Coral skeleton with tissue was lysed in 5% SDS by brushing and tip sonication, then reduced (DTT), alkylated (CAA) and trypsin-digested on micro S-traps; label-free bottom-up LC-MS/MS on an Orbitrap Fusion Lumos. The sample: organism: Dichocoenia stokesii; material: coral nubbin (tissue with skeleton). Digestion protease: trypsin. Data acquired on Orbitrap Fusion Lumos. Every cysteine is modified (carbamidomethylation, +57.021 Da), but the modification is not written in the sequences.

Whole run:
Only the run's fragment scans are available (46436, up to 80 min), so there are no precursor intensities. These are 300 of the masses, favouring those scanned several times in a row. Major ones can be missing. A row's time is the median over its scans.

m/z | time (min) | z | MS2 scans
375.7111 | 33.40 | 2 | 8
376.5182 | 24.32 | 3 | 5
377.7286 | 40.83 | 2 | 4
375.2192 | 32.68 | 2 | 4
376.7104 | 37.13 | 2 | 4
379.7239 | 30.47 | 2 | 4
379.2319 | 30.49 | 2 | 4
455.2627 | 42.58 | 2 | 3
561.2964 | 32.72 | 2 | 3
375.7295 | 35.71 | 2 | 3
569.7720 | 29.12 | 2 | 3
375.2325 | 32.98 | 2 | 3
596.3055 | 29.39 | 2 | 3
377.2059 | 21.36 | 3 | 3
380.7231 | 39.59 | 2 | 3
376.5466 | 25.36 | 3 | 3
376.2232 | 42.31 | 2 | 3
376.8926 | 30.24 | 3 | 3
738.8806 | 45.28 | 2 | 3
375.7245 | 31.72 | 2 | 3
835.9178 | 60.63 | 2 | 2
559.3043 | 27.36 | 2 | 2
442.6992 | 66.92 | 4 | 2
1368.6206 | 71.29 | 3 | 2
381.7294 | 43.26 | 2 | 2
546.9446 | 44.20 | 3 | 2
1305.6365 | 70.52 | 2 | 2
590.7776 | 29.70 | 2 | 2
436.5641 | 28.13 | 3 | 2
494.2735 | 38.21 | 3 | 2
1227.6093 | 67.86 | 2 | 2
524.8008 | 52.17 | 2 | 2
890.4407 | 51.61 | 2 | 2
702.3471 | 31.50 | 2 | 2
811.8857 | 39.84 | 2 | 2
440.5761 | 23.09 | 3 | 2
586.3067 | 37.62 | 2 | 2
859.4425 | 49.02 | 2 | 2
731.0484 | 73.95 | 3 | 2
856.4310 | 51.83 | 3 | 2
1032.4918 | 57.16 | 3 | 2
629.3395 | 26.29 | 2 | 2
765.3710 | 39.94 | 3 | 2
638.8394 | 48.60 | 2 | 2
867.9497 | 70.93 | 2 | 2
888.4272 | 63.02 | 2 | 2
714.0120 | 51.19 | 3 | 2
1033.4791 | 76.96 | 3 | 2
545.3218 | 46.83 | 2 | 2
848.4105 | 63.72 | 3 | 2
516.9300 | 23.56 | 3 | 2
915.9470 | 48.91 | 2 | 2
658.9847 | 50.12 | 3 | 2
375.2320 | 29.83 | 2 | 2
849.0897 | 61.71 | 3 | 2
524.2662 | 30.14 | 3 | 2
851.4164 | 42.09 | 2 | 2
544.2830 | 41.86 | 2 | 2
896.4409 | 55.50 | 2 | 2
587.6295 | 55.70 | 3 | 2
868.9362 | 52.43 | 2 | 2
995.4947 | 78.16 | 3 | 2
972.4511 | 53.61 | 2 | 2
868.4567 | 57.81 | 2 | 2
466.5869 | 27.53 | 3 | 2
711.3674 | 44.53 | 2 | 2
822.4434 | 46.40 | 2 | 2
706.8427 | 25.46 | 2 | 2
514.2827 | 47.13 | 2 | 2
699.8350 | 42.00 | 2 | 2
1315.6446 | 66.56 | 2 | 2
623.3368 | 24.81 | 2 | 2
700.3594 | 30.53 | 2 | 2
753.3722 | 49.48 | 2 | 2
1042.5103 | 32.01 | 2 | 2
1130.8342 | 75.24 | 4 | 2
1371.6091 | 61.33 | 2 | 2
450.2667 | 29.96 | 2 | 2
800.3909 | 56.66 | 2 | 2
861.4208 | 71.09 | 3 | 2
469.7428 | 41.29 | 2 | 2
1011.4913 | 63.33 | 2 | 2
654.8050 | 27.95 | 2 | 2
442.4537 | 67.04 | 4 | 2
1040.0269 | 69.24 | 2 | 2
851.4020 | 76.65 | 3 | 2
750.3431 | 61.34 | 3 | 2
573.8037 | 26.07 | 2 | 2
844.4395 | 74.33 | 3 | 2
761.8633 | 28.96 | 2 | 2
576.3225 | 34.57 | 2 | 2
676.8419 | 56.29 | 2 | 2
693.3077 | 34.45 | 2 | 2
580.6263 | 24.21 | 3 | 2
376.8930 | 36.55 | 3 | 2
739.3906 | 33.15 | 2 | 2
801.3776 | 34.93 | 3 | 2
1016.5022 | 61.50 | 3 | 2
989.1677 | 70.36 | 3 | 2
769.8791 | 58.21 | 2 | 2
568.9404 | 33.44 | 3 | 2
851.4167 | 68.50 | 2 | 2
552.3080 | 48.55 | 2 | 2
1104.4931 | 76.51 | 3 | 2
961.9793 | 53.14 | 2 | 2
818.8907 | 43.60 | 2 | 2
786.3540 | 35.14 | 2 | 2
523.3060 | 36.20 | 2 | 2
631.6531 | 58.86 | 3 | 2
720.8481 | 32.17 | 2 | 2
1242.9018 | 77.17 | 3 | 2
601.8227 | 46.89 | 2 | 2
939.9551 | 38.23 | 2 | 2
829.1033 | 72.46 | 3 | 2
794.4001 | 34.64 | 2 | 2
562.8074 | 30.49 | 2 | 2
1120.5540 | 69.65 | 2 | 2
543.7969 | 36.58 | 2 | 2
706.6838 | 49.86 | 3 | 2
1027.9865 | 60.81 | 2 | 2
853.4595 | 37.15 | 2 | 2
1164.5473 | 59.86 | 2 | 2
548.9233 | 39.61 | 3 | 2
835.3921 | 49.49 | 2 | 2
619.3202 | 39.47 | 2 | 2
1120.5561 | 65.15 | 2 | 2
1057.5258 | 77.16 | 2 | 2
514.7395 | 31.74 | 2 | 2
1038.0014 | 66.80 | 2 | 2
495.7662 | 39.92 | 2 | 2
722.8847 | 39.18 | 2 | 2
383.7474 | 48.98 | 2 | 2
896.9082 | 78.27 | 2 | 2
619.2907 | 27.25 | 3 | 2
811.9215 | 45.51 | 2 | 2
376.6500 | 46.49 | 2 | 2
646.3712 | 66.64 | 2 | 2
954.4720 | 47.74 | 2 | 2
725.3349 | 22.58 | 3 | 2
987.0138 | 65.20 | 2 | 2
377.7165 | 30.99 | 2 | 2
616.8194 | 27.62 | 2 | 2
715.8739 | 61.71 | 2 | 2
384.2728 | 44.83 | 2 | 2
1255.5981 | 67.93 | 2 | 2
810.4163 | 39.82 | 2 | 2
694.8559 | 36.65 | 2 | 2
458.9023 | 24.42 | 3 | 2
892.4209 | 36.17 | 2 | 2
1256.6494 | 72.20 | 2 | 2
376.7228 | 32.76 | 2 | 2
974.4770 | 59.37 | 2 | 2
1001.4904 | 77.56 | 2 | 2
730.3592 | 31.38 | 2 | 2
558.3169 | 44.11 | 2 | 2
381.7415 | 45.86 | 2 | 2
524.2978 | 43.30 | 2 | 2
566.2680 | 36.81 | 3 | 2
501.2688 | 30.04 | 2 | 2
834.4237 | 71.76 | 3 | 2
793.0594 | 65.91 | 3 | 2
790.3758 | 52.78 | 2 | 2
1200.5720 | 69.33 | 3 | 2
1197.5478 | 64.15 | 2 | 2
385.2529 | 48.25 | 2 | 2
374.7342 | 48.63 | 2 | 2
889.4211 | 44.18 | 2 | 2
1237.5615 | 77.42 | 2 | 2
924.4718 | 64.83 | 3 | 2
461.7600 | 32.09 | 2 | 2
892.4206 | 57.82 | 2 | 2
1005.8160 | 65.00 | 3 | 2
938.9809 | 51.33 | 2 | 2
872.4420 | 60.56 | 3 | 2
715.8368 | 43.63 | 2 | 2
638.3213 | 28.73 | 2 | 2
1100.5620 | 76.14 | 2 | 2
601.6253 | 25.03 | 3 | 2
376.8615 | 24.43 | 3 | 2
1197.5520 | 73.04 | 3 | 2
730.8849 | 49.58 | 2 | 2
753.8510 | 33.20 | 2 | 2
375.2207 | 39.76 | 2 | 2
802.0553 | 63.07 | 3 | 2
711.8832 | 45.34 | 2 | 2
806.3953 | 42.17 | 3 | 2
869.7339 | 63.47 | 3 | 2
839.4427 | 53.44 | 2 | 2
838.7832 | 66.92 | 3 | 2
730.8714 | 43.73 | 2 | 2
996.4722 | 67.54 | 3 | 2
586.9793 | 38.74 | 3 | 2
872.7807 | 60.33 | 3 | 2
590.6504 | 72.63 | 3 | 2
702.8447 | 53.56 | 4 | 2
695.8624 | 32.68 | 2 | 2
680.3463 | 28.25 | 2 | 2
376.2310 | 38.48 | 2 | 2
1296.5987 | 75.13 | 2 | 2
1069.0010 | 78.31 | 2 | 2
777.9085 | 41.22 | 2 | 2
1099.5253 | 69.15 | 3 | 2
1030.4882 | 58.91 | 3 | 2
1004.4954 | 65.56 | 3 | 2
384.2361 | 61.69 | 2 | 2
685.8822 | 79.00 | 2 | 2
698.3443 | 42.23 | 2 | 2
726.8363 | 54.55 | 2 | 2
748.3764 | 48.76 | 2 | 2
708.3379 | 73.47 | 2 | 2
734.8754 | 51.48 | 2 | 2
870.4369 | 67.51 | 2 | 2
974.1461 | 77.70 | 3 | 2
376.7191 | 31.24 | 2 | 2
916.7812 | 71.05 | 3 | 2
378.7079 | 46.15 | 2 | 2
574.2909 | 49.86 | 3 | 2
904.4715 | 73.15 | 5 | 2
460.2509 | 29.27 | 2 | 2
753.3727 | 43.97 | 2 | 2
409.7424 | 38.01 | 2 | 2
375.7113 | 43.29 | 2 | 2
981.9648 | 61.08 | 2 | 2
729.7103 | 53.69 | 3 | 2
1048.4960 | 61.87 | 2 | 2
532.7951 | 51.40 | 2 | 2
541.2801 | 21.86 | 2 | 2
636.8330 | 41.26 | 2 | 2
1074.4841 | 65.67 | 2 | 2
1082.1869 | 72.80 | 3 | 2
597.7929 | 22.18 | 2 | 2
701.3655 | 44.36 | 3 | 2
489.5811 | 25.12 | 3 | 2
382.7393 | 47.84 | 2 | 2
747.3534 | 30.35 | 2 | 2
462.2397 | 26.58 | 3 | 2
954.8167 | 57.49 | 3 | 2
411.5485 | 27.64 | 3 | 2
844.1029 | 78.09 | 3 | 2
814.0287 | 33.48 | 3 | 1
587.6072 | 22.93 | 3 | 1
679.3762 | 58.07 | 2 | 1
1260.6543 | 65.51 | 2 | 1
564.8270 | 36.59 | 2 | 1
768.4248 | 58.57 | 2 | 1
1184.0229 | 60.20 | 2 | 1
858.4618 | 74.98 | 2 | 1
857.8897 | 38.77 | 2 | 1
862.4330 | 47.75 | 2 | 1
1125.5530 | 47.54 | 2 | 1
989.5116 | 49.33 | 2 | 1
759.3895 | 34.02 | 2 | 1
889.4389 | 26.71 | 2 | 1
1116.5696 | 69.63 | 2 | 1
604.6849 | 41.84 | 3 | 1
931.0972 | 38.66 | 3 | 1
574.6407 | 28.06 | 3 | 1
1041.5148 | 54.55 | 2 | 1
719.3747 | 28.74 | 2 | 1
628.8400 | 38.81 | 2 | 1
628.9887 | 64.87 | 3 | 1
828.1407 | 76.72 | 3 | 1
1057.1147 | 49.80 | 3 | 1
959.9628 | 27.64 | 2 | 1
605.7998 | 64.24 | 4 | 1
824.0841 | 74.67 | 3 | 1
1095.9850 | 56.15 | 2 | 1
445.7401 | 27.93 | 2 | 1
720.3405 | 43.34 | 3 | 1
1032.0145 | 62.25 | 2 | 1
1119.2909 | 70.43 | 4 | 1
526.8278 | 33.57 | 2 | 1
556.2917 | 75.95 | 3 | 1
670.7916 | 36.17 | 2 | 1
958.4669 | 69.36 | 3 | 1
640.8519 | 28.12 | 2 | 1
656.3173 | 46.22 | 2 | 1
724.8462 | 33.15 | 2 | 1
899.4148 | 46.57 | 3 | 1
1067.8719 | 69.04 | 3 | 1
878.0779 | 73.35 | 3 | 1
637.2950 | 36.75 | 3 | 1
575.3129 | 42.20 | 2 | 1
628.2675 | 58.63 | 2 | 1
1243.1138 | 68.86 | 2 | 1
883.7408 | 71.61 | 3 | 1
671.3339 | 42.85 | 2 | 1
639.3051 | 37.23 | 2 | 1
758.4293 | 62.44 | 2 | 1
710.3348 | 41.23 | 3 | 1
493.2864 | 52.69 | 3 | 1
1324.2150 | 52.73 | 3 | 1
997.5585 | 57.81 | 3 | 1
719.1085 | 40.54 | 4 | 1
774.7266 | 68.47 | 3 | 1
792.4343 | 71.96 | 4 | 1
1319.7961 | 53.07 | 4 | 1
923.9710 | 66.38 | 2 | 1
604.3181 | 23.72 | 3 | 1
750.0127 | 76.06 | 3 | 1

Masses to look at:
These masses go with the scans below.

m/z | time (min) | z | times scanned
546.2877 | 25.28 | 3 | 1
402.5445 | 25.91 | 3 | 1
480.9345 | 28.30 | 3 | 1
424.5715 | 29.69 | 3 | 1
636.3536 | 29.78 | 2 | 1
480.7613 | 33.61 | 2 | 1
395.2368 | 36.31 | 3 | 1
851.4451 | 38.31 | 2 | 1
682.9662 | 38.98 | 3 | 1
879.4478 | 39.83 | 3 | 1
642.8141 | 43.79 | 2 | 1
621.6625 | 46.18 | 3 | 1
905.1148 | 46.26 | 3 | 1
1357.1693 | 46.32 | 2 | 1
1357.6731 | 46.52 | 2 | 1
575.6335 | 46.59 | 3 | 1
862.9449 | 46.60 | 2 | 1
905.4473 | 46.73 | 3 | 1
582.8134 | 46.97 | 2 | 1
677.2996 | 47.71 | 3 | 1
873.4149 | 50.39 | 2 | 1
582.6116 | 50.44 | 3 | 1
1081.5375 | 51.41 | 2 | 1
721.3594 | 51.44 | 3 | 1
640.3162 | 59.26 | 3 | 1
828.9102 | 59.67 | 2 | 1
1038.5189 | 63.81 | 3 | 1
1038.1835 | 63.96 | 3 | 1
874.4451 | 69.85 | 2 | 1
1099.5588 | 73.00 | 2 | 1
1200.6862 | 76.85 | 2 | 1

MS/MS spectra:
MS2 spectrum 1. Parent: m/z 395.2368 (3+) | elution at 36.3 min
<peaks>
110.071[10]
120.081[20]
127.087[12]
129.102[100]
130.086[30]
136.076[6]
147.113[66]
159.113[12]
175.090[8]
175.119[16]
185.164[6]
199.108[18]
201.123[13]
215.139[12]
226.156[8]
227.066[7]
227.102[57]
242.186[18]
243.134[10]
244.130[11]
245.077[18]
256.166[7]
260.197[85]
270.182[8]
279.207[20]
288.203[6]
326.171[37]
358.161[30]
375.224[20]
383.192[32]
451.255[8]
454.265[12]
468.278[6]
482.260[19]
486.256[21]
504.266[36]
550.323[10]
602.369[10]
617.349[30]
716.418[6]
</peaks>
Peptide: LKPEVLEDLK [confident]
Annotated peaks:
y1 +K: 147.113
y2 +L: 260.197
y3 +D: 375.224
y4 +E: 504.266
y5 +L: 617.349
y6 +V: 716.418
b2 +LK: 242.186
b4 +PE: 468.278
y1-H2O: 129.102
y1-NH3: 130.086
y4-H2O: 486.256
b4-NH3: 451.255
b5-NH3: 550.323
int(PEV): 326.171
int(LED): 358.161
int(KPEV): 454.265

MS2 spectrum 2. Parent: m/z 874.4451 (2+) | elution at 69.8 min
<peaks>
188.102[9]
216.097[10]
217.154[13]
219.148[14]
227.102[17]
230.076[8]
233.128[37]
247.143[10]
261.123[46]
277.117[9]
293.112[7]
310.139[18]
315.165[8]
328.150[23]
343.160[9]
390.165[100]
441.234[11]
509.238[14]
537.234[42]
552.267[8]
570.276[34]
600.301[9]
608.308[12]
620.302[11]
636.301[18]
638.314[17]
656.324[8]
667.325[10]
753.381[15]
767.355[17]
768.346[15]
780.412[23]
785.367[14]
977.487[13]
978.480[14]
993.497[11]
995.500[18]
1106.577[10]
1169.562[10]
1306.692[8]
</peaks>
Peptide: NTPETLEPIPYEFVV [fairly confident]
Annotated peaks:
y2 +VV: 217.154
y6: 753.381
y11: 1306.692
b2 +NT: 216.097
b6: 656.324
b7 +E: 785.367
b9 +PI: 995.500
b6-H2O: 638.314
b7-H2O: 767.355
b7-NH3: 768.346
b9-H2O: 977.487
b9-NH3: 978.480
a2: 188.102
int(TPE-H2O): 310.139
int(TPE): 328.150
int(PYE): 390.165
int(PETL): 441.234
int(PYEF): 537.234
int(PETLE): 570.276
int(PIPYE): 600.301
int(PYEFV): 636.301
int(PETLEP): 667.325

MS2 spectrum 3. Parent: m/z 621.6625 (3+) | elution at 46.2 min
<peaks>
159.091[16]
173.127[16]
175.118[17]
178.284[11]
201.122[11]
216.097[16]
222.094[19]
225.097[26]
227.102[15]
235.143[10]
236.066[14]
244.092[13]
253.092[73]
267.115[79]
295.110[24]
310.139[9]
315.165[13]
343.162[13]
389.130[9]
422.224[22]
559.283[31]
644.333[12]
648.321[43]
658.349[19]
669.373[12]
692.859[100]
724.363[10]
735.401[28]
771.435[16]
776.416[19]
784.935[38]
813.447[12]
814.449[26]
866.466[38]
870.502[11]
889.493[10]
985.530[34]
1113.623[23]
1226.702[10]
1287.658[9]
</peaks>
Peptide: MYVDQLKDVLVHSTSK [confident]
Annotated peaks:
y4: 422.224
y5 +H: 559.283
y6 +V: 658.349
y7 +L: 771.435
y8 +V: 870.502
y9 +D: 985.530
y10 +K: 1113.623
y11 +L: 1226.702
y13(2+) +DQ: 735.401
y14(2+) +V: 784.935
y15(2+) +Y: 866.466
b2 +MY: 295.110
y12-NH3(2+): 669.373
y14-NH3(2+): 776.416
b11-NH3: 1287.658
b11-NH3(2+): 644.333
a2: 267.115
int(DQ-CO): 216.097
int(HS): 225.097
int(DQ): 244.092
int(VDQ): 343.162

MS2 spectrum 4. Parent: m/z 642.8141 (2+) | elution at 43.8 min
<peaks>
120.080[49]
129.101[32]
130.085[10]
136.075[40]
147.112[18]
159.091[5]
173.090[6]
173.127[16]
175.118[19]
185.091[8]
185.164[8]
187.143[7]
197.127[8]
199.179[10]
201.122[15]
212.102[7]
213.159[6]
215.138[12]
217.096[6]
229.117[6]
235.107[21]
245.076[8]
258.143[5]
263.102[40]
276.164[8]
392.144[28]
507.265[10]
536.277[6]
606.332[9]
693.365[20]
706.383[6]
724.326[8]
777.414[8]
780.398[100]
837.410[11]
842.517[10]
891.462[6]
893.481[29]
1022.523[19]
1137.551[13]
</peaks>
Peptide: FDEISSVNFAR [confident]
Annotated peaks:
y1 +R: 175.118
y4 +NFA: 507.265
y5 +V: 606.332
y6 +S: 693.365
y7 +S: 780.398
y8 +I: 893.481
y9 +E: 1022.523
y10 +D: 1137.551
b2 +FD: 263.102
b3 +E: 392.144
a2: 235.107
int(IS-CO): 173.127
int(IS): 201.122
int(DE): 245.076
F immonium: 120.080

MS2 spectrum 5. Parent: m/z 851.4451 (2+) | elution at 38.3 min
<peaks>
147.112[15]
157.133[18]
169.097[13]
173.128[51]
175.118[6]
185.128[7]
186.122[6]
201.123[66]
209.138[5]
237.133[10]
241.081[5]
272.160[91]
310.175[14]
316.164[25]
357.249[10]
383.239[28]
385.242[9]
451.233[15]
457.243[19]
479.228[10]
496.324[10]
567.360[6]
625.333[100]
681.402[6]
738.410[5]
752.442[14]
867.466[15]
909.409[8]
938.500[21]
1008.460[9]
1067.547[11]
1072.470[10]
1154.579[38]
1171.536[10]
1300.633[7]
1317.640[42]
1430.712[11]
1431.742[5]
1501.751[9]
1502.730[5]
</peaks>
Peptide: TVAIYSEADANALHVK [confident]
Annotated peaks:
y1 +K: 147.112
y3 +HV: 383.239
y4 +L: 496.324
y5 +A: 567.360
y6 +N: 681.402
y7 +A: 752.442
y8 +D: 867.466
y9 +A: 938.500
y10 +E: 1067.547
y11 +S: 1154.579
y12 +Y: 1317.640
y13 +I: 1430.712
y14 +A: 1501.751
b2 +TV: 201.123
b3 +A: 272.160
b4 +I: 385.242
a2: 173.128
a4: 357.249
int(AI-CO): 157.133
int(AI): 185.128
int(HV-CO): 209.138
int(HV): 237.133

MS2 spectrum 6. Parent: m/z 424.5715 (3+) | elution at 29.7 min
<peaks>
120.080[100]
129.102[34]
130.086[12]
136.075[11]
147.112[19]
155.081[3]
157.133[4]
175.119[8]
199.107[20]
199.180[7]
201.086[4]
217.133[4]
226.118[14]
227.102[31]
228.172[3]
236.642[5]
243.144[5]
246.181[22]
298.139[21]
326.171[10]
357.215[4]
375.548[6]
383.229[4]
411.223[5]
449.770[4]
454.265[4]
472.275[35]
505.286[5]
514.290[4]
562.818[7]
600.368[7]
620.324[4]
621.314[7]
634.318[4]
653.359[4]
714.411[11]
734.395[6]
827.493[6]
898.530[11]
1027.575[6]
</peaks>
Peptide: FPEALNKPEVK [confident]
Annotated peaks:
y1 +K: 147.112
y2 +V: 246.181
y4 +PE: 472.275
y4(2+): 236.642
y5 +K: 600.368
y6 +N: 714.411
y7 +L: 827.493
y8 +A: 898.530
y8(2+): 449.770
y9 +E: 1027.575
y9(2+): 514.290
y10(2+) +P: 562.818
y10(3+): 375.548
y1-H2O: 129.102
y1-NH3: 130.086
y2-H2O: 228.172
y3-H2O: 357.215
y4-H2O: 454.265
y9-H2O(2+): 505.286
a2: 217.133
int(PE-CO): 199.107
int(EA): 201.086
int(PE): 227.102
int(NK): 243.144
int(PEA): 298.139
int(PEV): 326.171
int(PEAL): 411.223
int(PEALNK): 653.359
F immonium: 120.080

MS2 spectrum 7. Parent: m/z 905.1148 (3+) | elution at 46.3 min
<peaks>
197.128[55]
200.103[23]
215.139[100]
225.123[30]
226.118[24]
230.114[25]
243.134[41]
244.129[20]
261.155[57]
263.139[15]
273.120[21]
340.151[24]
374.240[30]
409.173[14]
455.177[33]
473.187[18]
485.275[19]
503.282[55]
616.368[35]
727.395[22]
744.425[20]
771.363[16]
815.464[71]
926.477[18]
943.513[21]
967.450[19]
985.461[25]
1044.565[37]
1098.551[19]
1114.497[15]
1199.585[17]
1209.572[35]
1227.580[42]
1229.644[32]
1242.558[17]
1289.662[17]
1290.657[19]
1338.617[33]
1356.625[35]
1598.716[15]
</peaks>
Peptide: ELDDLNERLEEQGGATQAQIELNK [confident]
Annotated peaks:
y2 +NK: 261.155
y3 +L: 374.240
y4 +E: 503.282
y5 +I: 616.368
y6 +Q: 744.425
y7 +A: 815.464
y8 +Q: 943.513
y9 +T: 1044.565
y12 +GGA: 1229.644
b2 +EL: 243.134
b4 +DD: 473.187
b8: 985.461
b9 +L: 1098.551
b10 +E: 1227.580
b11 +E: 1356.625
b13(2+) +QG: 771.363
b14 +G: 1598.716
y2-NH3: 244.129
y4-H2O: 485.275
y6-NH3: 727.395
b2-H2O: 225.123
b3-H2O: 340.151
b4-H2O: 455.177
b8-H2O: 967.450
b10-H2O: 1209.572
b11-H2O: 1338.617
a2: 215.139
a10: 1199.585
int(QA): 200.103
int(TQ): 230.114

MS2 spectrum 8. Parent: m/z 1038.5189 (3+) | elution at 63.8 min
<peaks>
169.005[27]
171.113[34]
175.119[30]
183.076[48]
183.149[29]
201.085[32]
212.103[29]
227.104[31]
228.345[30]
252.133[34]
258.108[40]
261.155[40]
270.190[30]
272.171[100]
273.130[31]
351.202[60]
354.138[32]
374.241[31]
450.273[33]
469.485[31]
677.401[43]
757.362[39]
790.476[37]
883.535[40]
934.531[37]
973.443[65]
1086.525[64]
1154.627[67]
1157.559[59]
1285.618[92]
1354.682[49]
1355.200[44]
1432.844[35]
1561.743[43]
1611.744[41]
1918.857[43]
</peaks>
Peptide: EAGFPPGVVNIISGYGPTAGAAISEHMDINK selected as M+1 [fairly confident]
Annotated peaks:
y2 +NK: 261.155
y3 +I: 374.241
y6 +HMD: 757.362
y8 +SE: 973.443
y9 +I: 1086.525
y10 +A: 1157.559
y12 +GA: 1285.618
y27(2+): 1354.682
b2 +EA: 201.085
b3 +G: 258.108
b2-H2O: 183.076
int(PPG): 252.133
int(PPGV): 351.202
int(SEH): 354.138
int(PPGVV): 450.273

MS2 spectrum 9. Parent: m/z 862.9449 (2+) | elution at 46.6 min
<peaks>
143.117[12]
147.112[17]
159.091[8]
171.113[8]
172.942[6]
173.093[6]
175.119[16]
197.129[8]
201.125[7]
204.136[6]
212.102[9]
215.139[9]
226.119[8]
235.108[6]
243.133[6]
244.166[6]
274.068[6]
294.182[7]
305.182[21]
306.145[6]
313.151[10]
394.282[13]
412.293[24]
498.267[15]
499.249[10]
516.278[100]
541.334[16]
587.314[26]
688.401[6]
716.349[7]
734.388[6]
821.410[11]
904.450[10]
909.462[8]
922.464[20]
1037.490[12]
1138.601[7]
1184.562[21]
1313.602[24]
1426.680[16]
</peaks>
Peptide: GLKLEFDTSFAPNTGK [confident]
Annotated peaks:
y1 +K: 147.112
y2 +G: 204.136
y3 +T: 305.182
y5 +PN: 516.278
y6 +A: 587.314
y7 +F: 734.388
y8 +S: 821.410
y9 +T: 922.464
y10 +D: 1037.490
y11 +F: 1184.562
y12 +E: 1313.602
y13 +L: 1426.680
b2 +GL: 171.113
b4 +KL: 412.293
b5 +E: 541.334
b6 +F: 688.401
y5-H2O: 498.267
y5-NH3: 499.249
y9-H2O: 904.450
b4-H2O: 394.282
a2: 143.117
int(PN): 212.102
int(LE-CO): 215.139
int(SF): 235.108
int(LE): 243.133
int(SFA): 306.145
int(PNT): 313.151

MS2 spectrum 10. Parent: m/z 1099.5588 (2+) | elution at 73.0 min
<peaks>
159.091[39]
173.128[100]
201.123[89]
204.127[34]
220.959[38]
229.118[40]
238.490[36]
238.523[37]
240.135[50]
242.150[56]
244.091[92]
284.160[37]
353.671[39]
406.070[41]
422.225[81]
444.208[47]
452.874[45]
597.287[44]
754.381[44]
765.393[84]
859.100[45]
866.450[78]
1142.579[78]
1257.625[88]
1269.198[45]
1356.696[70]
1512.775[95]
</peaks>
Peptide: SLQDLEGVVDYLTTEISTSK [fairly confident]
Annotated peaks:
y4: 422.225
y7 +TEI: 765.393
y8 +T: 866.450
y10 +YL: 1142.579
y11 +D: 1257.625
y12 +V: 1356.696
y14 +GV: 1512.775
b2 +SL: 201.123
b4 +QD: 444.208
a2: 173.128
int(DL): 229.118
int(LQ): 242.150
int(QD): 244.091

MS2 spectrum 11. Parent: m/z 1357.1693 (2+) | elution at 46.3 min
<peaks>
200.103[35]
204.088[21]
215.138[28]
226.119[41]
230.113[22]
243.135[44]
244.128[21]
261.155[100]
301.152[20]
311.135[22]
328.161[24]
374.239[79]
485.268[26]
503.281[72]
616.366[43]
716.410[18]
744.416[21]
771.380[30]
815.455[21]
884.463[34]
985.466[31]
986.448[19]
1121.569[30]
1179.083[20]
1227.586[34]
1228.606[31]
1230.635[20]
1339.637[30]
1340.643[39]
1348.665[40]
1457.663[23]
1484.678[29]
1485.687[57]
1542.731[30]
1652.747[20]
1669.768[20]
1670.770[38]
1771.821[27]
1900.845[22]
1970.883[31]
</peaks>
Same neutral mass as scan 7, in a different charge state and at about the same time. Recurring here: that scan's b8, b10, y2, y3, y4, y5, y6 and y7.
Peptide: ELDDLNERLEEQGGATQAQIELNK [fairly confident]
Annotated peaks:
y2 +NK: 261.155
y3 +L: 374.239
y4 +E: 503.281
y5 +I: 616.366
y6 +Q: 744.416
y7 +A: 815.455
b2 +EL: 243.135
b8: 985.466
b10 +LE: 1227.586
b12 +EQ: 1484.678
b15 +GGA: 1669.768
y2-NH3: 244.128
y4-H2O: 485.268
b15-NH3: 1652.747
a2: 215.138
p-NH3(2+): 1348.665
int(QA): 200.103
int(TQ): 230.113
int(ATQ): 301.152
int(QAQ): 328.161
b15 isotope: 1670.770

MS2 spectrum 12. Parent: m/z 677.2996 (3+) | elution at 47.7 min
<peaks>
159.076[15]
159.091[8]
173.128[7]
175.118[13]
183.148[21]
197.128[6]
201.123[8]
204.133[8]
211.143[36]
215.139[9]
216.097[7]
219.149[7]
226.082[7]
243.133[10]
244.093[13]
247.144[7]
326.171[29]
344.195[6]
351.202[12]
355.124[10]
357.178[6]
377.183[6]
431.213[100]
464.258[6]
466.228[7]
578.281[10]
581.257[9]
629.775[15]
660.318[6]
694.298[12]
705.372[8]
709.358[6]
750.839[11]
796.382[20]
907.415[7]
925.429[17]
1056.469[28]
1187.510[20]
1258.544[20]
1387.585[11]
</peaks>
Peptide: SAQNELEAMMESKDDFGK [confident]
Annotated peaks:
y2 +GK: 204.133
y3 +F: 351.202
y4 +D: 466.228
y5 +D: 581.257
y6 +K: 709.358
y7 +S: 796.382
y8 +E: 925.429
y9 +M: 1056.469
y10 +M: 1187.510
y11 +A: 1258.544
y11(2+): 629.775
y12 +E: 1387.585
y12(2+): 694.298
y13(2+) +L: 750.839
b2 +SA: 159.076
y8-H2O: 907.415
int(NEL): 357.178

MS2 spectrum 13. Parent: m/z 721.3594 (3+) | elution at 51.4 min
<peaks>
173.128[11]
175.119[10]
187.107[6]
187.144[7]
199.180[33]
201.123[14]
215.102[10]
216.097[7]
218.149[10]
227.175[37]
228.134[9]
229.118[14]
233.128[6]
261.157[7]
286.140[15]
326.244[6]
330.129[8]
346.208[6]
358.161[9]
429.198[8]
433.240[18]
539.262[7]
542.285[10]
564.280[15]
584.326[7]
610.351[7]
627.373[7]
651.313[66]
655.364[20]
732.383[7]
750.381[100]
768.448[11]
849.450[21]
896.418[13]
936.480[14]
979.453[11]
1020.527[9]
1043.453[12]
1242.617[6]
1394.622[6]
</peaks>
Peptide: LLVEEAINDDNSVVSMSQAK [confident]
Annotated peaks:
y2 +AK: 218.149
y3 +Q: 346.208
y4 +S: 433.240
y5 +M: 564.280
y6 +S: 651.313
y7 +V: 750.381
y8 +V: 849.450
y9 +S: 936.480
y13: 1394.622
b2 +LL: 227.175
b3 +V: 326.244
b5 +EE: 584.326
b6 +A: 655.364
b7 +I: 768.448
y2-NH3: 201.123
a2: 199.180
a6: 627.373
int(SV): 187.107
int(SQ): 216.097
int(IN): 228.134
int(VE): 229.118
int(EEA): 330.129
int(VEE): 358.161
int(VEEA): 429.198

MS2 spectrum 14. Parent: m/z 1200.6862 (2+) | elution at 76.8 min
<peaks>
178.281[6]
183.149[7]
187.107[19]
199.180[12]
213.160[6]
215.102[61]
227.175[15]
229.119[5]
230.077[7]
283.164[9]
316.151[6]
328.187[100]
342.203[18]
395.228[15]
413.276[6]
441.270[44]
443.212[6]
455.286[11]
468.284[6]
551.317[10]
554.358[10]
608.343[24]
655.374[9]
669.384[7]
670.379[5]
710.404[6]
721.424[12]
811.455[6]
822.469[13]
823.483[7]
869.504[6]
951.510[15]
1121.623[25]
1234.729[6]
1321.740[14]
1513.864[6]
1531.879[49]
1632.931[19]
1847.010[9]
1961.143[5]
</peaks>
Peptide: DVLLLDVTPLSLGIETLGGVFTK [confident]
Annotated peaks:
y3 +FTK: 395.228
y5 +GV: 551.317
y6 +G: 608.343
y7 +L: 721.424
y8 +T: 822.469
y9 +E: 951.510
y11 +GI: 1121.623
y12 +L: 1234.729
y13 +S: 1321.740
y15 +PL: 1531.879
y16 +T: 1632.931
y18 +DV: 1847.010
b2 +DV: 215.102
b3 +L: 328.187
b4 +L: 441.270
b5 +L: 554.358
b6 +D: 669.384
b8 +VT: 869.504
y15-H2O: 1513.864
a2: 187.107
a4: 413.276
int(LL-CO): 199.180
int(VL): 213.160
int(LL): 227.175
int(LD): 229.119
int(DVT): 316.151
int(LLD): 342.203
int(LLLD): 455.286
int(PLSLG): 468.284

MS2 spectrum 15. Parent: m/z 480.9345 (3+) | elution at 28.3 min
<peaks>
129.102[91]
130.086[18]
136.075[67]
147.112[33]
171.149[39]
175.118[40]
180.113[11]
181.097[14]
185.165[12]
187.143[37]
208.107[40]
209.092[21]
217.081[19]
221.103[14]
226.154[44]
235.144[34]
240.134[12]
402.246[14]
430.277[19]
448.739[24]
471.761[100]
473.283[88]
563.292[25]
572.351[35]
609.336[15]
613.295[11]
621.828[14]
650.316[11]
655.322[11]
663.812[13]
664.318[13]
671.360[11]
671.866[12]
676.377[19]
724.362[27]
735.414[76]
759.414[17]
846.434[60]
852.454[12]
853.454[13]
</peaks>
Peptide: VVGNPKPVTEWSK [fairly confident]
Annotated peaks:
y1 +K: 147.112
y5: 650.316
y7 +PV: 846.434
y11(2+): 621.828
y12(2+) +V: 671.360
y1-H2O: 129.102
y1-NH3: 130.086
a2: 171.149
y12(2+) isotope: 671.866

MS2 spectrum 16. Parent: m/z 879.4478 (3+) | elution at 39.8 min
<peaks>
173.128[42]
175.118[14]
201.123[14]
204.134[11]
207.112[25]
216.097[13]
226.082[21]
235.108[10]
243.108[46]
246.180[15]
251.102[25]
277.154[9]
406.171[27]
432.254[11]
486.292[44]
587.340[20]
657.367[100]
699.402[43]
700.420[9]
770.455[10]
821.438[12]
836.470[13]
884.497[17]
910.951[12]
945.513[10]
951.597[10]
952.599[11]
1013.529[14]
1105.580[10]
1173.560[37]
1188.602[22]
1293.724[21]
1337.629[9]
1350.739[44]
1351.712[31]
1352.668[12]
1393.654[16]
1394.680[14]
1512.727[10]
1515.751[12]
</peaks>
Peptide: SITNVAMVHCETSTGVIHPVGE(me)VGK [doubtful]
Annotated peaks:
y2 +GK: 204.134
y7: 699.402
y13: 1293.724
y17(2+): 910.951
b2 +SI: 201.123
a2: 173.128

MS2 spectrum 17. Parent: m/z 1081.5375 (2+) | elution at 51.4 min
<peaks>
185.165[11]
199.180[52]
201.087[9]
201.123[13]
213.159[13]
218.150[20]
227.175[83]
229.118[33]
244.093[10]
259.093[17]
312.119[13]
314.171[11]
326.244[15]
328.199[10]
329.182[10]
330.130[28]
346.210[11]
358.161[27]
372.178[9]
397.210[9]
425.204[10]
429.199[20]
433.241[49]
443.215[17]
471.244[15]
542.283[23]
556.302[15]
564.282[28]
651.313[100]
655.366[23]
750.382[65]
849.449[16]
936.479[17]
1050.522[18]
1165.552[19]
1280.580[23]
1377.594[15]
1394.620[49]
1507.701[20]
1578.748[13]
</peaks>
The same neutral mass as scan 13, in a different charge state and at about the same time. Shared peaks include scan 13's y3, y4, y5, y6, y7, y8, y9 and y13.
Peptide: LLVEEAINDDNSVVSMSQAK [confident]
Annotated peaks:
y2 +AK: 218.150
y3 +Q: 346.210
y4 +S: 433.241
y5 +M: 564.282
y6 +S: 651.313
y7 +V: 750.382
y8 +V: 849.449
y9 +S: 936.479
y10 +N: 1050.522
y11 +D: 1165.552
y12 +D: 1280.580
y13 +N: 1394.620
y14 +I: 1507.701
y15 +A: 1578.748
b2 +LL: 227.175
b3 +V: 326.244
b6 +EEA: 655.366
y2-NH3: 201.123
y3-H2O: 328.199
y3-NH3: 329.182
y13-NH3: 1377.594
a2: 199.180
int(LV-CO): 185.165
int(EA): 201.087
int(LV): 213.159
int(VE): 229.118
int(EE): 259.093
int(EEA-H2O): 312.119
int(EAI): 314.171
int(EEA): 330.130
int(VEE): 358.161
int(VEEA): 429.199
int(EEAI): 443.215
int(LVEE): 471.244

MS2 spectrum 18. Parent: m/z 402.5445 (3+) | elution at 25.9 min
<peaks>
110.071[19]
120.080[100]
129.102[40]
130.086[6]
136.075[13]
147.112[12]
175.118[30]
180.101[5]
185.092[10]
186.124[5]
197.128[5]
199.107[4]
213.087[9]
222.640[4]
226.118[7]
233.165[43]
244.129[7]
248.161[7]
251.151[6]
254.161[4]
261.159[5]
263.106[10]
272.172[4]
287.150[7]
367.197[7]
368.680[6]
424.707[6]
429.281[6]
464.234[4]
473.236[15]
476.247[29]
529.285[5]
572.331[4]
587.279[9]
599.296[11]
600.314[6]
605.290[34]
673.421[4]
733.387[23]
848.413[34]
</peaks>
Peptide: FLPDKESVDR [confident]
Annotated peaks:
y1 +R: 175.118
y4 +SVD: 476.247
y5 +E: 605.290
y6 +K: 733.387
y6(2+): 367.197
y7 +D: 848.413
y7(2+): 424.707
b2 +FL: 261.159
b4 +PD: 473.236
y5-H2O: 587.279
y8-H2O(2+): 464.234
a2: 233.165
int(PD-CO): 185.092
int(PD): 213.087
int(DK): 244.129
F immonium: 120.080

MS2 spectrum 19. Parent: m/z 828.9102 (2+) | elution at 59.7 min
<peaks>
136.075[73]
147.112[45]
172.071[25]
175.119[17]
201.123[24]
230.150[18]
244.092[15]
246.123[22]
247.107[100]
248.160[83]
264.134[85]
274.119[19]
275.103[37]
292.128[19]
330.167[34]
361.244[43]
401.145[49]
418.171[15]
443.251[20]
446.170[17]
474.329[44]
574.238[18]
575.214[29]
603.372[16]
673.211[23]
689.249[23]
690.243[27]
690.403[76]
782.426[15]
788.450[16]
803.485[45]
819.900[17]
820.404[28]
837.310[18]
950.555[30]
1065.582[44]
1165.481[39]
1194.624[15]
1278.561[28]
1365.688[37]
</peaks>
Peptide: QYGNEDFLSELITK [confident]
Annotated peaks:
y1 +K: 147.112
y2 +T: 248.160
y3 +I: 361.244
y4 +L: 474.329
y5 +E: 603.372
y6 +S: 690.403
y7 +L: 803.485
y8 +F: 950.555
y9 +D: 1065.582
y10 +E: 1194.624
y12 +GN: 1365.688
b2 +QY: 292.128
y2-H2O: 230.150
b2-H2O: 274.119
b2-NH3: 275.103
b4-NH3: 446.170
b5-NH3: 575.214
b6-H2O: 689.249
b7-NH3: 837.310
b10-H2O: 1165.481
b11-H2O: 1278.561
a2: 264.134
p-H2O(2+): 819.900
int(GN): 172.071
int(LS): 201.123
int(NE): 244.092
int(LSE): 330.167
int(LSEL): 443.251
Y immonium: 136.075
p-H2O(2+) isotope: 820.404

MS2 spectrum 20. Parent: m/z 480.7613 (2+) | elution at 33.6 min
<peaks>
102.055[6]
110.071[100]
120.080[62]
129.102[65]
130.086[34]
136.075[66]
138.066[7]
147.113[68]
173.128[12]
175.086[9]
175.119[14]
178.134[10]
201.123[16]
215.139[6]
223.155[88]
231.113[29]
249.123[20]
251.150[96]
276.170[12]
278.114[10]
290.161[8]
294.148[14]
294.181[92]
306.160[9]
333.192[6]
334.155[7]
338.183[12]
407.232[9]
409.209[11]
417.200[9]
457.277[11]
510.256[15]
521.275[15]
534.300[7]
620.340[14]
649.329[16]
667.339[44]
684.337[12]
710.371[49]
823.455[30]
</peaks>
Peptide: HLSLTDFK [confident]
Annotated peaks:
y1 +K: 147.113
y2 +F: 294.181
y3 +D: 409.209
y4 +T: 510.256
y6 +SL: 710.371
y7 +L: 823.455
b2 +HL: 251.150
b3 +S: 338.183
b6 +LTD: 667.339
y1-H2O: 129.102
y1-NH3: 130.086
y2-H2O: 276.170
b5-H2O: 534.300
b6-H2O: 649.329
a2: 223.155
int(LS-CO): 173.128
int(LS): 201.123
int(LT): 215.139
int(SLTD): 417.200
H immonium: 110.071
F immonium: 120.080

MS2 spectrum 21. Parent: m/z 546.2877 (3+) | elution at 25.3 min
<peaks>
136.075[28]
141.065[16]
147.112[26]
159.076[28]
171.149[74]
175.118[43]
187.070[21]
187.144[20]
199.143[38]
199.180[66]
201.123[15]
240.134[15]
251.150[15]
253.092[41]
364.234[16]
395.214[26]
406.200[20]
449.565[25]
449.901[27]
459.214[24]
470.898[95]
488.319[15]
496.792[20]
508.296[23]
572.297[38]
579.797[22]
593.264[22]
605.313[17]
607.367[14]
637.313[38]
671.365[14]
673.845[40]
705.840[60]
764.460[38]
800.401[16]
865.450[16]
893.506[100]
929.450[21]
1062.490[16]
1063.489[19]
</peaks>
Peptide: LIHDTKEEVLM(ox)HR [confident]
Annotated peaks:
y1 +R: 175.118
y3 +M(ox)H: 459.214
y4 +L: 572.297
y5 +V: 671.365
y6 +E: 800.401
y7 +E: 929.450
y9(2+) +TK: 579.797
y10(2+) +D: 637.313
y11(2+) +H: 705.840
y11(3+): 470.898
b3 +LIH: 364.234
b4(2+) +D: 240.134
y3-CH4SO: 395.214
y4-CH4SO: 508.296
y5-CH4SO: 607.367
y7-CH4SO: 865.450
y10-CH4SO(2+): 605.313
y11-CH4SO(2+): 673.845
a2: 199.180

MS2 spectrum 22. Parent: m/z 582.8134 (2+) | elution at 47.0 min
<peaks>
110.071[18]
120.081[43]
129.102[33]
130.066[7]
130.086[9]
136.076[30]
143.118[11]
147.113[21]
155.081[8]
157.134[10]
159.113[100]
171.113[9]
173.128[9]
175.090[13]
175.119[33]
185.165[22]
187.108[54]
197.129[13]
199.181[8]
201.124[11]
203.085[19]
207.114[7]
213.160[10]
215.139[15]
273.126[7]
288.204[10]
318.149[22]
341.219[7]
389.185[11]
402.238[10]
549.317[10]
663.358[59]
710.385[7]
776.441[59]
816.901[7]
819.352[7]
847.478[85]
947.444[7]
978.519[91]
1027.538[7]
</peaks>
Peptide: SVMAINNFLR [confident]
Annotated peaks:
y1 +R: 175.119
y2 +L: 288.204
y4 +NF: 549.317
y5 +N: 663.358
y6 +I: 776.441
y7 +A: 847.478
y8 +M: 978.519
b2 +SV: 187.108
b3 +M: 318.149
b4 +A: 389.185
a2: 159.113
int(MA-CO): 175.090
int(MA): 203.085
F immonium: 120.081

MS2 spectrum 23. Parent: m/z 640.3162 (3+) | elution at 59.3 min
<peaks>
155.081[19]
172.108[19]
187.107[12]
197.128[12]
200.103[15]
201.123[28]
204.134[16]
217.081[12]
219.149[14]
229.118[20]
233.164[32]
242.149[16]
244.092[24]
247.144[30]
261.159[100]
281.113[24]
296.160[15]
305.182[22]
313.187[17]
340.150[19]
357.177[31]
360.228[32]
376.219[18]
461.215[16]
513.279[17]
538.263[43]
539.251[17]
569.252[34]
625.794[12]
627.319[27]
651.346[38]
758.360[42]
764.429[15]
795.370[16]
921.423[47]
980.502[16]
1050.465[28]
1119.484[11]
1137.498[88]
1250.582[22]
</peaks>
Peptide: QALQDLLSEYMNHATGK [confident]
Annotated peaks:
y2 +GK: 204.134
y3 +T: 305.182
y4 +A: 376.219
y5 +H: 513.279
y6 +N: 627.319
y7 +M: 758.360
y8 +Y: 921.423
y8(2+): 461.215
y9 +E: 1050.465
y10 +S: 1137.498
y10(2+): 569.252
y11 +L: 1250.582
y11(2+): 625.794
b2 +QA: 200.103
b3 +L: 313.187
y2-NH3: 187.107
y10-H2O: 1119.484
y14-NH3(2+): 795.370
b3-NH3: 296.160
b5-H2O: 538.263
b5-NH3: 539.251
b6-H2O: 651.346
b7-H2O: 764.429
b9-H2O: 980.502
a2: 172.108
int(LS): 201.123
int(SE): 217.081
int(DL): 229.118
int(LQ): 242.149
int(QD): 244.092
int(LQD): 357.177

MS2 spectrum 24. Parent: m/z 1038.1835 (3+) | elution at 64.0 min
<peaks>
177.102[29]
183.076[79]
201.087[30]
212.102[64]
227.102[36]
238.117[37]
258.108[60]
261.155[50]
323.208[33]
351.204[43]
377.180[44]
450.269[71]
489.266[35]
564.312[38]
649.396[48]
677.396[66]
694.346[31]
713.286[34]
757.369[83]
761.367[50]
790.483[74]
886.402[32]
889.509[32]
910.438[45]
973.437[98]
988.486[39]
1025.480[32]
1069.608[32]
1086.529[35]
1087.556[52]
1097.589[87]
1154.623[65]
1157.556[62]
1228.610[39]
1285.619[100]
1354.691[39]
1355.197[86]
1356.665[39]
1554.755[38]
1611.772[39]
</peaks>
Peptide: EAGFPPGVVNIISGYGPTAGAAISEHMDINK [confident]
Annotated peaks:
y2 +NK: 261.155
y4 +DI: 489.266
y6 +HM: 757.369
y7 +E: 886.402
y8 +S: 973.437
y9 +I: 1086.529
y10 +A: 1157.556
y11 +A: 1228.610
y12 +G: 1285.619
y13 +A: 1356.665
y15 +PT: 1554.755
y16 +G: 1611.772
y27(2+): 1354.691
b2 +EA: 201.087
b3 +G: 258.108
b2-H2O: 183.076
int(PPGV): 351.204
int(PPGVV): 450.269
int(PPGVVN): 564.312
y27(2+) isotope: 1355.197

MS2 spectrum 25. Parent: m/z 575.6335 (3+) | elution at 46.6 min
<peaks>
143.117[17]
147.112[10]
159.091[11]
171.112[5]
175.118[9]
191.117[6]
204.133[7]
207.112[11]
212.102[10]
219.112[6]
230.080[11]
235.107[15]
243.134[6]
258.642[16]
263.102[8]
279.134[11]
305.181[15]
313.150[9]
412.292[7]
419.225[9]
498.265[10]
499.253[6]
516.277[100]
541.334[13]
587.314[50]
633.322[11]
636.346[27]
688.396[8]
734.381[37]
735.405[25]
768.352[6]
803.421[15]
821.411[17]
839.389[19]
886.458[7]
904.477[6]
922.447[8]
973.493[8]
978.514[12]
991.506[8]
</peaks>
The same neutral mass as scan 9, at another charge and at about the same time. Shared peaks include that scan's b6, y1, y2, y3, y5, y6, y7 and y8.
Peptide: GLKLEFDTSFAPNTGK [confident]
Annotated peaks:
y1 +K: 147.112
y2 +G: 204.133
y3 +T: 305.181
y4 +N: 419.225
y5 +P: 516.277
y5(2+): 258.642
y6 +A: 587.314
y7 +F: 734.381
y8 +S: 821.411
b2 +GL: 171.112
b4 +KL: 412.292
b5 +E: 541.334
b6 +F: 688.396
b7 +D: 803.421
b8 +T: 904.477
b9 +S: 991.506
y5-H2O: 498.265
y5-NH3: 499.253
b8-H2O: 886.458
b9-H2O: 973.493
a2: 143.117
int(FA-CO): 191.117
int(SF-CO): 207.112
int(PN): 212.102
int(FA): 219.112
int(SF): 235.107
int(LE): 243.134
int(FD): 263.102
int(PNT): 313.150

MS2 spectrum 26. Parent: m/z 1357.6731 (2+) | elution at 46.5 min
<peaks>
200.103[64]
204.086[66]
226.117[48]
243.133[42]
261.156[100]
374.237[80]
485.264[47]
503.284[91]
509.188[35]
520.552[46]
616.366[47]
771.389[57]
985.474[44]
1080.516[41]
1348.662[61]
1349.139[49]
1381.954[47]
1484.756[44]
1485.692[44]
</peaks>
Peptide: ELDDLNERLEEQGGATQAQIELNK selected as M+1 [fairly confident]
Annotated peaks:
y2 +NK: 261.156
y3 +L: 374.237
y4 +E: 503.284
y5 +I: 616.366
b2 +EL: 243.133
b8: 985.474
y4-H2O: 485.264
b9-H2O: 1080.516
p-NH3(2+): 1348.662
int(QA): 200.103

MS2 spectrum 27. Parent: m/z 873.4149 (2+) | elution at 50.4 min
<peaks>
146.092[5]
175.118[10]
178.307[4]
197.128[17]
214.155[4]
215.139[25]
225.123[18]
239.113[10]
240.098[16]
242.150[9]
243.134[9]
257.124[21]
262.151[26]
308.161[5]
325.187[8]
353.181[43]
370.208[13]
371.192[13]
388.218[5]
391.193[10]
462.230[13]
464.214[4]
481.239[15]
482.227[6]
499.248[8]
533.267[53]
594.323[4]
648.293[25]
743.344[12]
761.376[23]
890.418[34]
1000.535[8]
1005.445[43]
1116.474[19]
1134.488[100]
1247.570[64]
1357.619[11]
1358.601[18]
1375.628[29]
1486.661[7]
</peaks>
Peptide: ELQQIEDELDAAESR [confident]
Annotated peaks:
y1 +R: 175.118
y2 +S: 262.151
y3 +E: 391.193
y4 +A: 462.230
y5 +A: 533.267
y6 +D: 648.293
y7 +L: 761.376
y8 +E: 890.418
y9 +D: 1005.445
y10 +E: 1134.488
y11 +I: 1247.570
y12 +Q: 1375.628
b2 +EL: 243.134
b3 +Q: 371.192
b4 +Q: 499.248
y10-H2O: 1116.474
y12-H2O: 1357.619
y12-NH3: 1358.601
y13-NH3: 1486.661
y13-H2O(2+): 743.344
b2-H2O: 225.123
b3-H2O: 353.181
b4-H2O: 481.239
b4-NH3: 482.227
b5-H2O: 594.323
a2: 215.139
int(LQ-CO): 214.155
int(LQ): 242.150
int(QQ): 257.124
int(LQQ): 370.208

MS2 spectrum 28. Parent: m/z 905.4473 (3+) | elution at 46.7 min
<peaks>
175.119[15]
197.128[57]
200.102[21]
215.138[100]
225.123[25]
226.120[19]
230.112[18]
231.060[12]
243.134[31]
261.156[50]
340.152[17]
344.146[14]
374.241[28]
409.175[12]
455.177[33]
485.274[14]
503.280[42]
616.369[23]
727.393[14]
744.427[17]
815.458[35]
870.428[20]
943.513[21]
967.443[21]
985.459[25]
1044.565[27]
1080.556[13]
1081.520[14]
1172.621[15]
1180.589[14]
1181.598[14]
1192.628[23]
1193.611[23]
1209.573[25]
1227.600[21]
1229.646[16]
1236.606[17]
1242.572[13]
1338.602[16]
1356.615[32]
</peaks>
Peptide: ELDDLNERLEEQGGATQAQIELNK selected as M+1 [confident]
Annotated peaks:
y2 +NK: 261.156
y3 +L: 374.241
y4 +E: 503.280
y5 +I: 616.369
y6 +Q: 744.427
y7 +A: 815.458
y8 +Q: 943.513
y9 +T: 1044.565
y11 +GA: 1172.621
y12 +G: 1229.646
b2 +EL: 243.134
b8: 985.459
b10 +LE: 1227.600
b11 +E: 1356.615
y4-H2O: 485.274
y6-NH3: 727.393
b2-H2O: 225.123
b3-H2O: 340.152
b4-H2O: 455.177
b8-H2O: 967.443
b9-NH3: 1081.520
b10-H2O: 1209.573
b11-H2O: 1338.602
a2: 215.138
int(QA): 200.102
int(TQ): 230.112
int(DD): 231.060
int(LDD): 344.146

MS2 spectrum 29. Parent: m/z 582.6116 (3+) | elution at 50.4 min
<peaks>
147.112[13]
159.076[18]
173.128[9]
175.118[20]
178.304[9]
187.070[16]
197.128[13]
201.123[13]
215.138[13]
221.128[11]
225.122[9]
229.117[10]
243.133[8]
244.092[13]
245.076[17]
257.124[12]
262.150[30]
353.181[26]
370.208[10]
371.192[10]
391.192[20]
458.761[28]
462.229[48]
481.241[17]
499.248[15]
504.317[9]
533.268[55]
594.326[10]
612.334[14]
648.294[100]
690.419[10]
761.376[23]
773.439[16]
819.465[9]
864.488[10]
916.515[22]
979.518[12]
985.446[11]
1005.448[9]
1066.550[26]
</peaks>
The same neutral mass as scan 27, in a different charge state and at about the same time. Recurring here: scan 27's y1, y2, y3, y4, y5, y6, y7 and y9.
Peptide: ELQQIEDELDAAESR [confident]
Annotated peaks:
y1 +R: 175.118
y2 +S: 262.150
y3 +E: 391.192
y4 +A: 462.229
y5 +A: 533.268
y6 +D: 648.294
y7 +L: 761.376
y9 +DE: 1005.448
b2 +EL: 243.133
b3 +Q: 371.192
b4 +Q: 499.248
b5 +I: 612.334
b8 +EDE: 985.446
b2-H2O: 225.122
b3-H2O: 353.181
b4-H2O: 481.241
b5-H2O: 594.326
a2: 215.138
int(DA-CO): 159.076
int(DA): 187.070
int(LD-CO): 201.123
int(LD): 229.117
int(ED): 245.076
int(QQ): 257.124
int(LQQ): 370.208

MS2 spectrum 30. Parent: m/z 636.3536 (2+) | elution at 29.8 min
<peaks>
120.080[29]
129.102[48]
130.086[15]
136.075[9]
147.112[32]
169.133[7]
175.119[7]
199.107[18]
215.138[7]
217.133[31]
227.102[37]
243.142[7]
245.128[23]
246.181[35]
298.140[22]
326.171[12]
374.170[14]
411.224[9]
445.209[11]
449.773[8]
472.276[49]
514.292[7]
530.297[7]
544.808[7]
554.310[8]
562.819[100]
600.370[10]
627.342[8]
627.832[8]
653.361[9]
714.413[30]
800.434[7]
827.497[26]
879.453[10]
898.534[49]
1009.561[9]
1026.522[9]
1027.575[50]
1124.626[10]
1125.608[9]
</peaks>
Same neutral mass as scan 6, at another charge and at about the same time. Recurring here: that scan's y5, y6, y7, y8, y8(2+), y9, y9(2+) and y10(2+).
Peptide: FPEALNKPEVK [confident]
Annotated peaks:
y1 +K: 147.112
y2 +V: 246.181
y4 +PE: 472.276
y5 +K: 600.370
y6 +N: 714.413
y7 +L: 827.497
y8 +A: 898.534
y8(2+): 449.773
y9 +E: 1027.575
y9(2+): 514.292
y10 +P: 1124.626
y10(2+): 562.819
b2 +FP: 245.128
b3 +E: 374.170
b4 +A: 445.209
b7 +LNK: 800.434
b9 +PE: 1026.522
y1-H2O: 129.102
y1-NH3: 130.086
y9-H2O: 1009.561
y10-NH3(2+): 554.310
a2: 217.133
p-H2O(2+): 627.342
int(PE-CO): 199.107
int(PE): 227.102
int(NK): 243.142
int(PEA): 298.140
int(PEV): 326.171
int(PEAL): 411.224
int(PEALNK): 653.361
F immonium: 120.080

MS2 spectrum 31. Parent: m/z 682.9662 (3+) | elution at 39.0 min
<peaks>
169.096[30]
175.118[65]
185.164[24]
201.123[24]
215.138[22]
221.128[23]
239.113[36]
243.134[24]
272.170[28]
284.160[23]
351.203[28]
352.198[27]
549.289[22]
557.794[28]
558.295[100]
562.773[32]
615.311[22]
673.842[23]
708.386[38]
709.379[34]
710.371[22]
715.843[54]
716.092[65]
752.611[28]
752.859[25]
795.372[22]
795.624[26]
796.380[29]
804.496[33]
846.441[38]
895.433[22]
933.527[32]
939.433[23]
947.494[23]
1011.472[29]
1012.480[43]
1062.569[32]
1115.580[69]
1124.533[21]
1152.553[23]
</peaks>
Peptide: SAQNELEAMM(ox)ESKDDFGK selected as M+1 [doubtful]; SAQNELEAM(ox)MESKDDFGK selected as M+1 [doubtful]
Positional isomers that this scan does not fully resolve.
Annotated peaks (first sequence):
y3 +FGK: 351.203
y7: 796.380

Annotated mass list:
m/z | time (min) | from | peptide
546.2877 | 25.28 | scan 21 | LIHDTKEEVLM(ox)HR
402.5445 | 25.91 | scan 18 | FLPDKESVDR
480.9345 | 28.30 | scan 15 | VVGNPKPVTEWSK
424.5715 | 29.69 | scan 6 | FPEALNKPEVK
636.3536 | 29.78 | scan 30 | FPEALNKPEVK
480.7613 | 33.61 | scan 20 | HLSLTDFK
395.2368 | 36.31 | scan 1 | LKPEVLEDLK
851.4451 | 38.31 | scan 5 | TVAIYSEADANALHVK
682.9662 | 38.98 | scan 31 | SAQNELEAMM(ox)ESKDDFGK selected as M+1 (only a guess)
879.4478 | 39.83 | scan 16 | SITNVAMVHCETSTGVIHPVGE(me)VGK (only a guess)
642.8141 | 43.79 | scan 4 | FDEISSVNFAR
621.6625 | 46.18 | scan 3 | MYVDQLKDVLVHSTSK
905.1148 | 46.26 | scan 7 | ELDDLNERLEEQGGATQAQIELNK
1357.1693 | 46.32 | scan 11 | ELDDLNERLEEQGGATQAQIELNK
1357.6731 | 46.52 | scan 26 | ELDDLNERLEEQGGATQAQIELNK selected as M+1
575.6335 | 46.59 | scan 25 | GLKLEFDTSFAPNTGK
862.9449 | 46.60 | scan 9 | GLKLEFDTSFAPNTGK
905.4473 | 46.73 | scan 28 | ELDDLNERLEEQGGATQAQIELNK selected as M+1
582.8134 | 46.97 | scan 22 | SVMAINNFLR
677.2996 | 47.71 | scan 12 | SAQNELEAMMESKDDFGK
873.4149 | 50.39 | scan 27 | ELQQIEDELDAAESR
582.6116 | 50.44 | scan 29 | ELQQIEDELDAAESR
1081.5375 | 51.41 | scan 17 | LLVEEAINDDNSVVSMSQAK
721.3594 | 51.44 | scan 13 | LLVEEAINDDNSVVSMSQAK
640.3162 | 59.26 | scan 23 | QALQDLLSEYMNHATGK
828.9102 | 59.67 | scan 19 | QYGNEDFLSELITK
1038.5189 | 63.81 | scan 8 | EAGFPPGVVNIISGYGPTAGAAISEHMDINK selected as M+1
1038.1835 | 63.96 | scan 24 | EAGFPPGVVNIISGYGPTAGAAISEHMDINK
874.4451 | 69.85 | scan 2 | NTPETLEPIPYEFVV
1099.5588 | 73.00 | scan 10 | SLQDLEGVVDYLTTEISTSK
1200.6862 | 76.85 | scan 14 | DVLLLDVTPLSLGIETLGGVFTK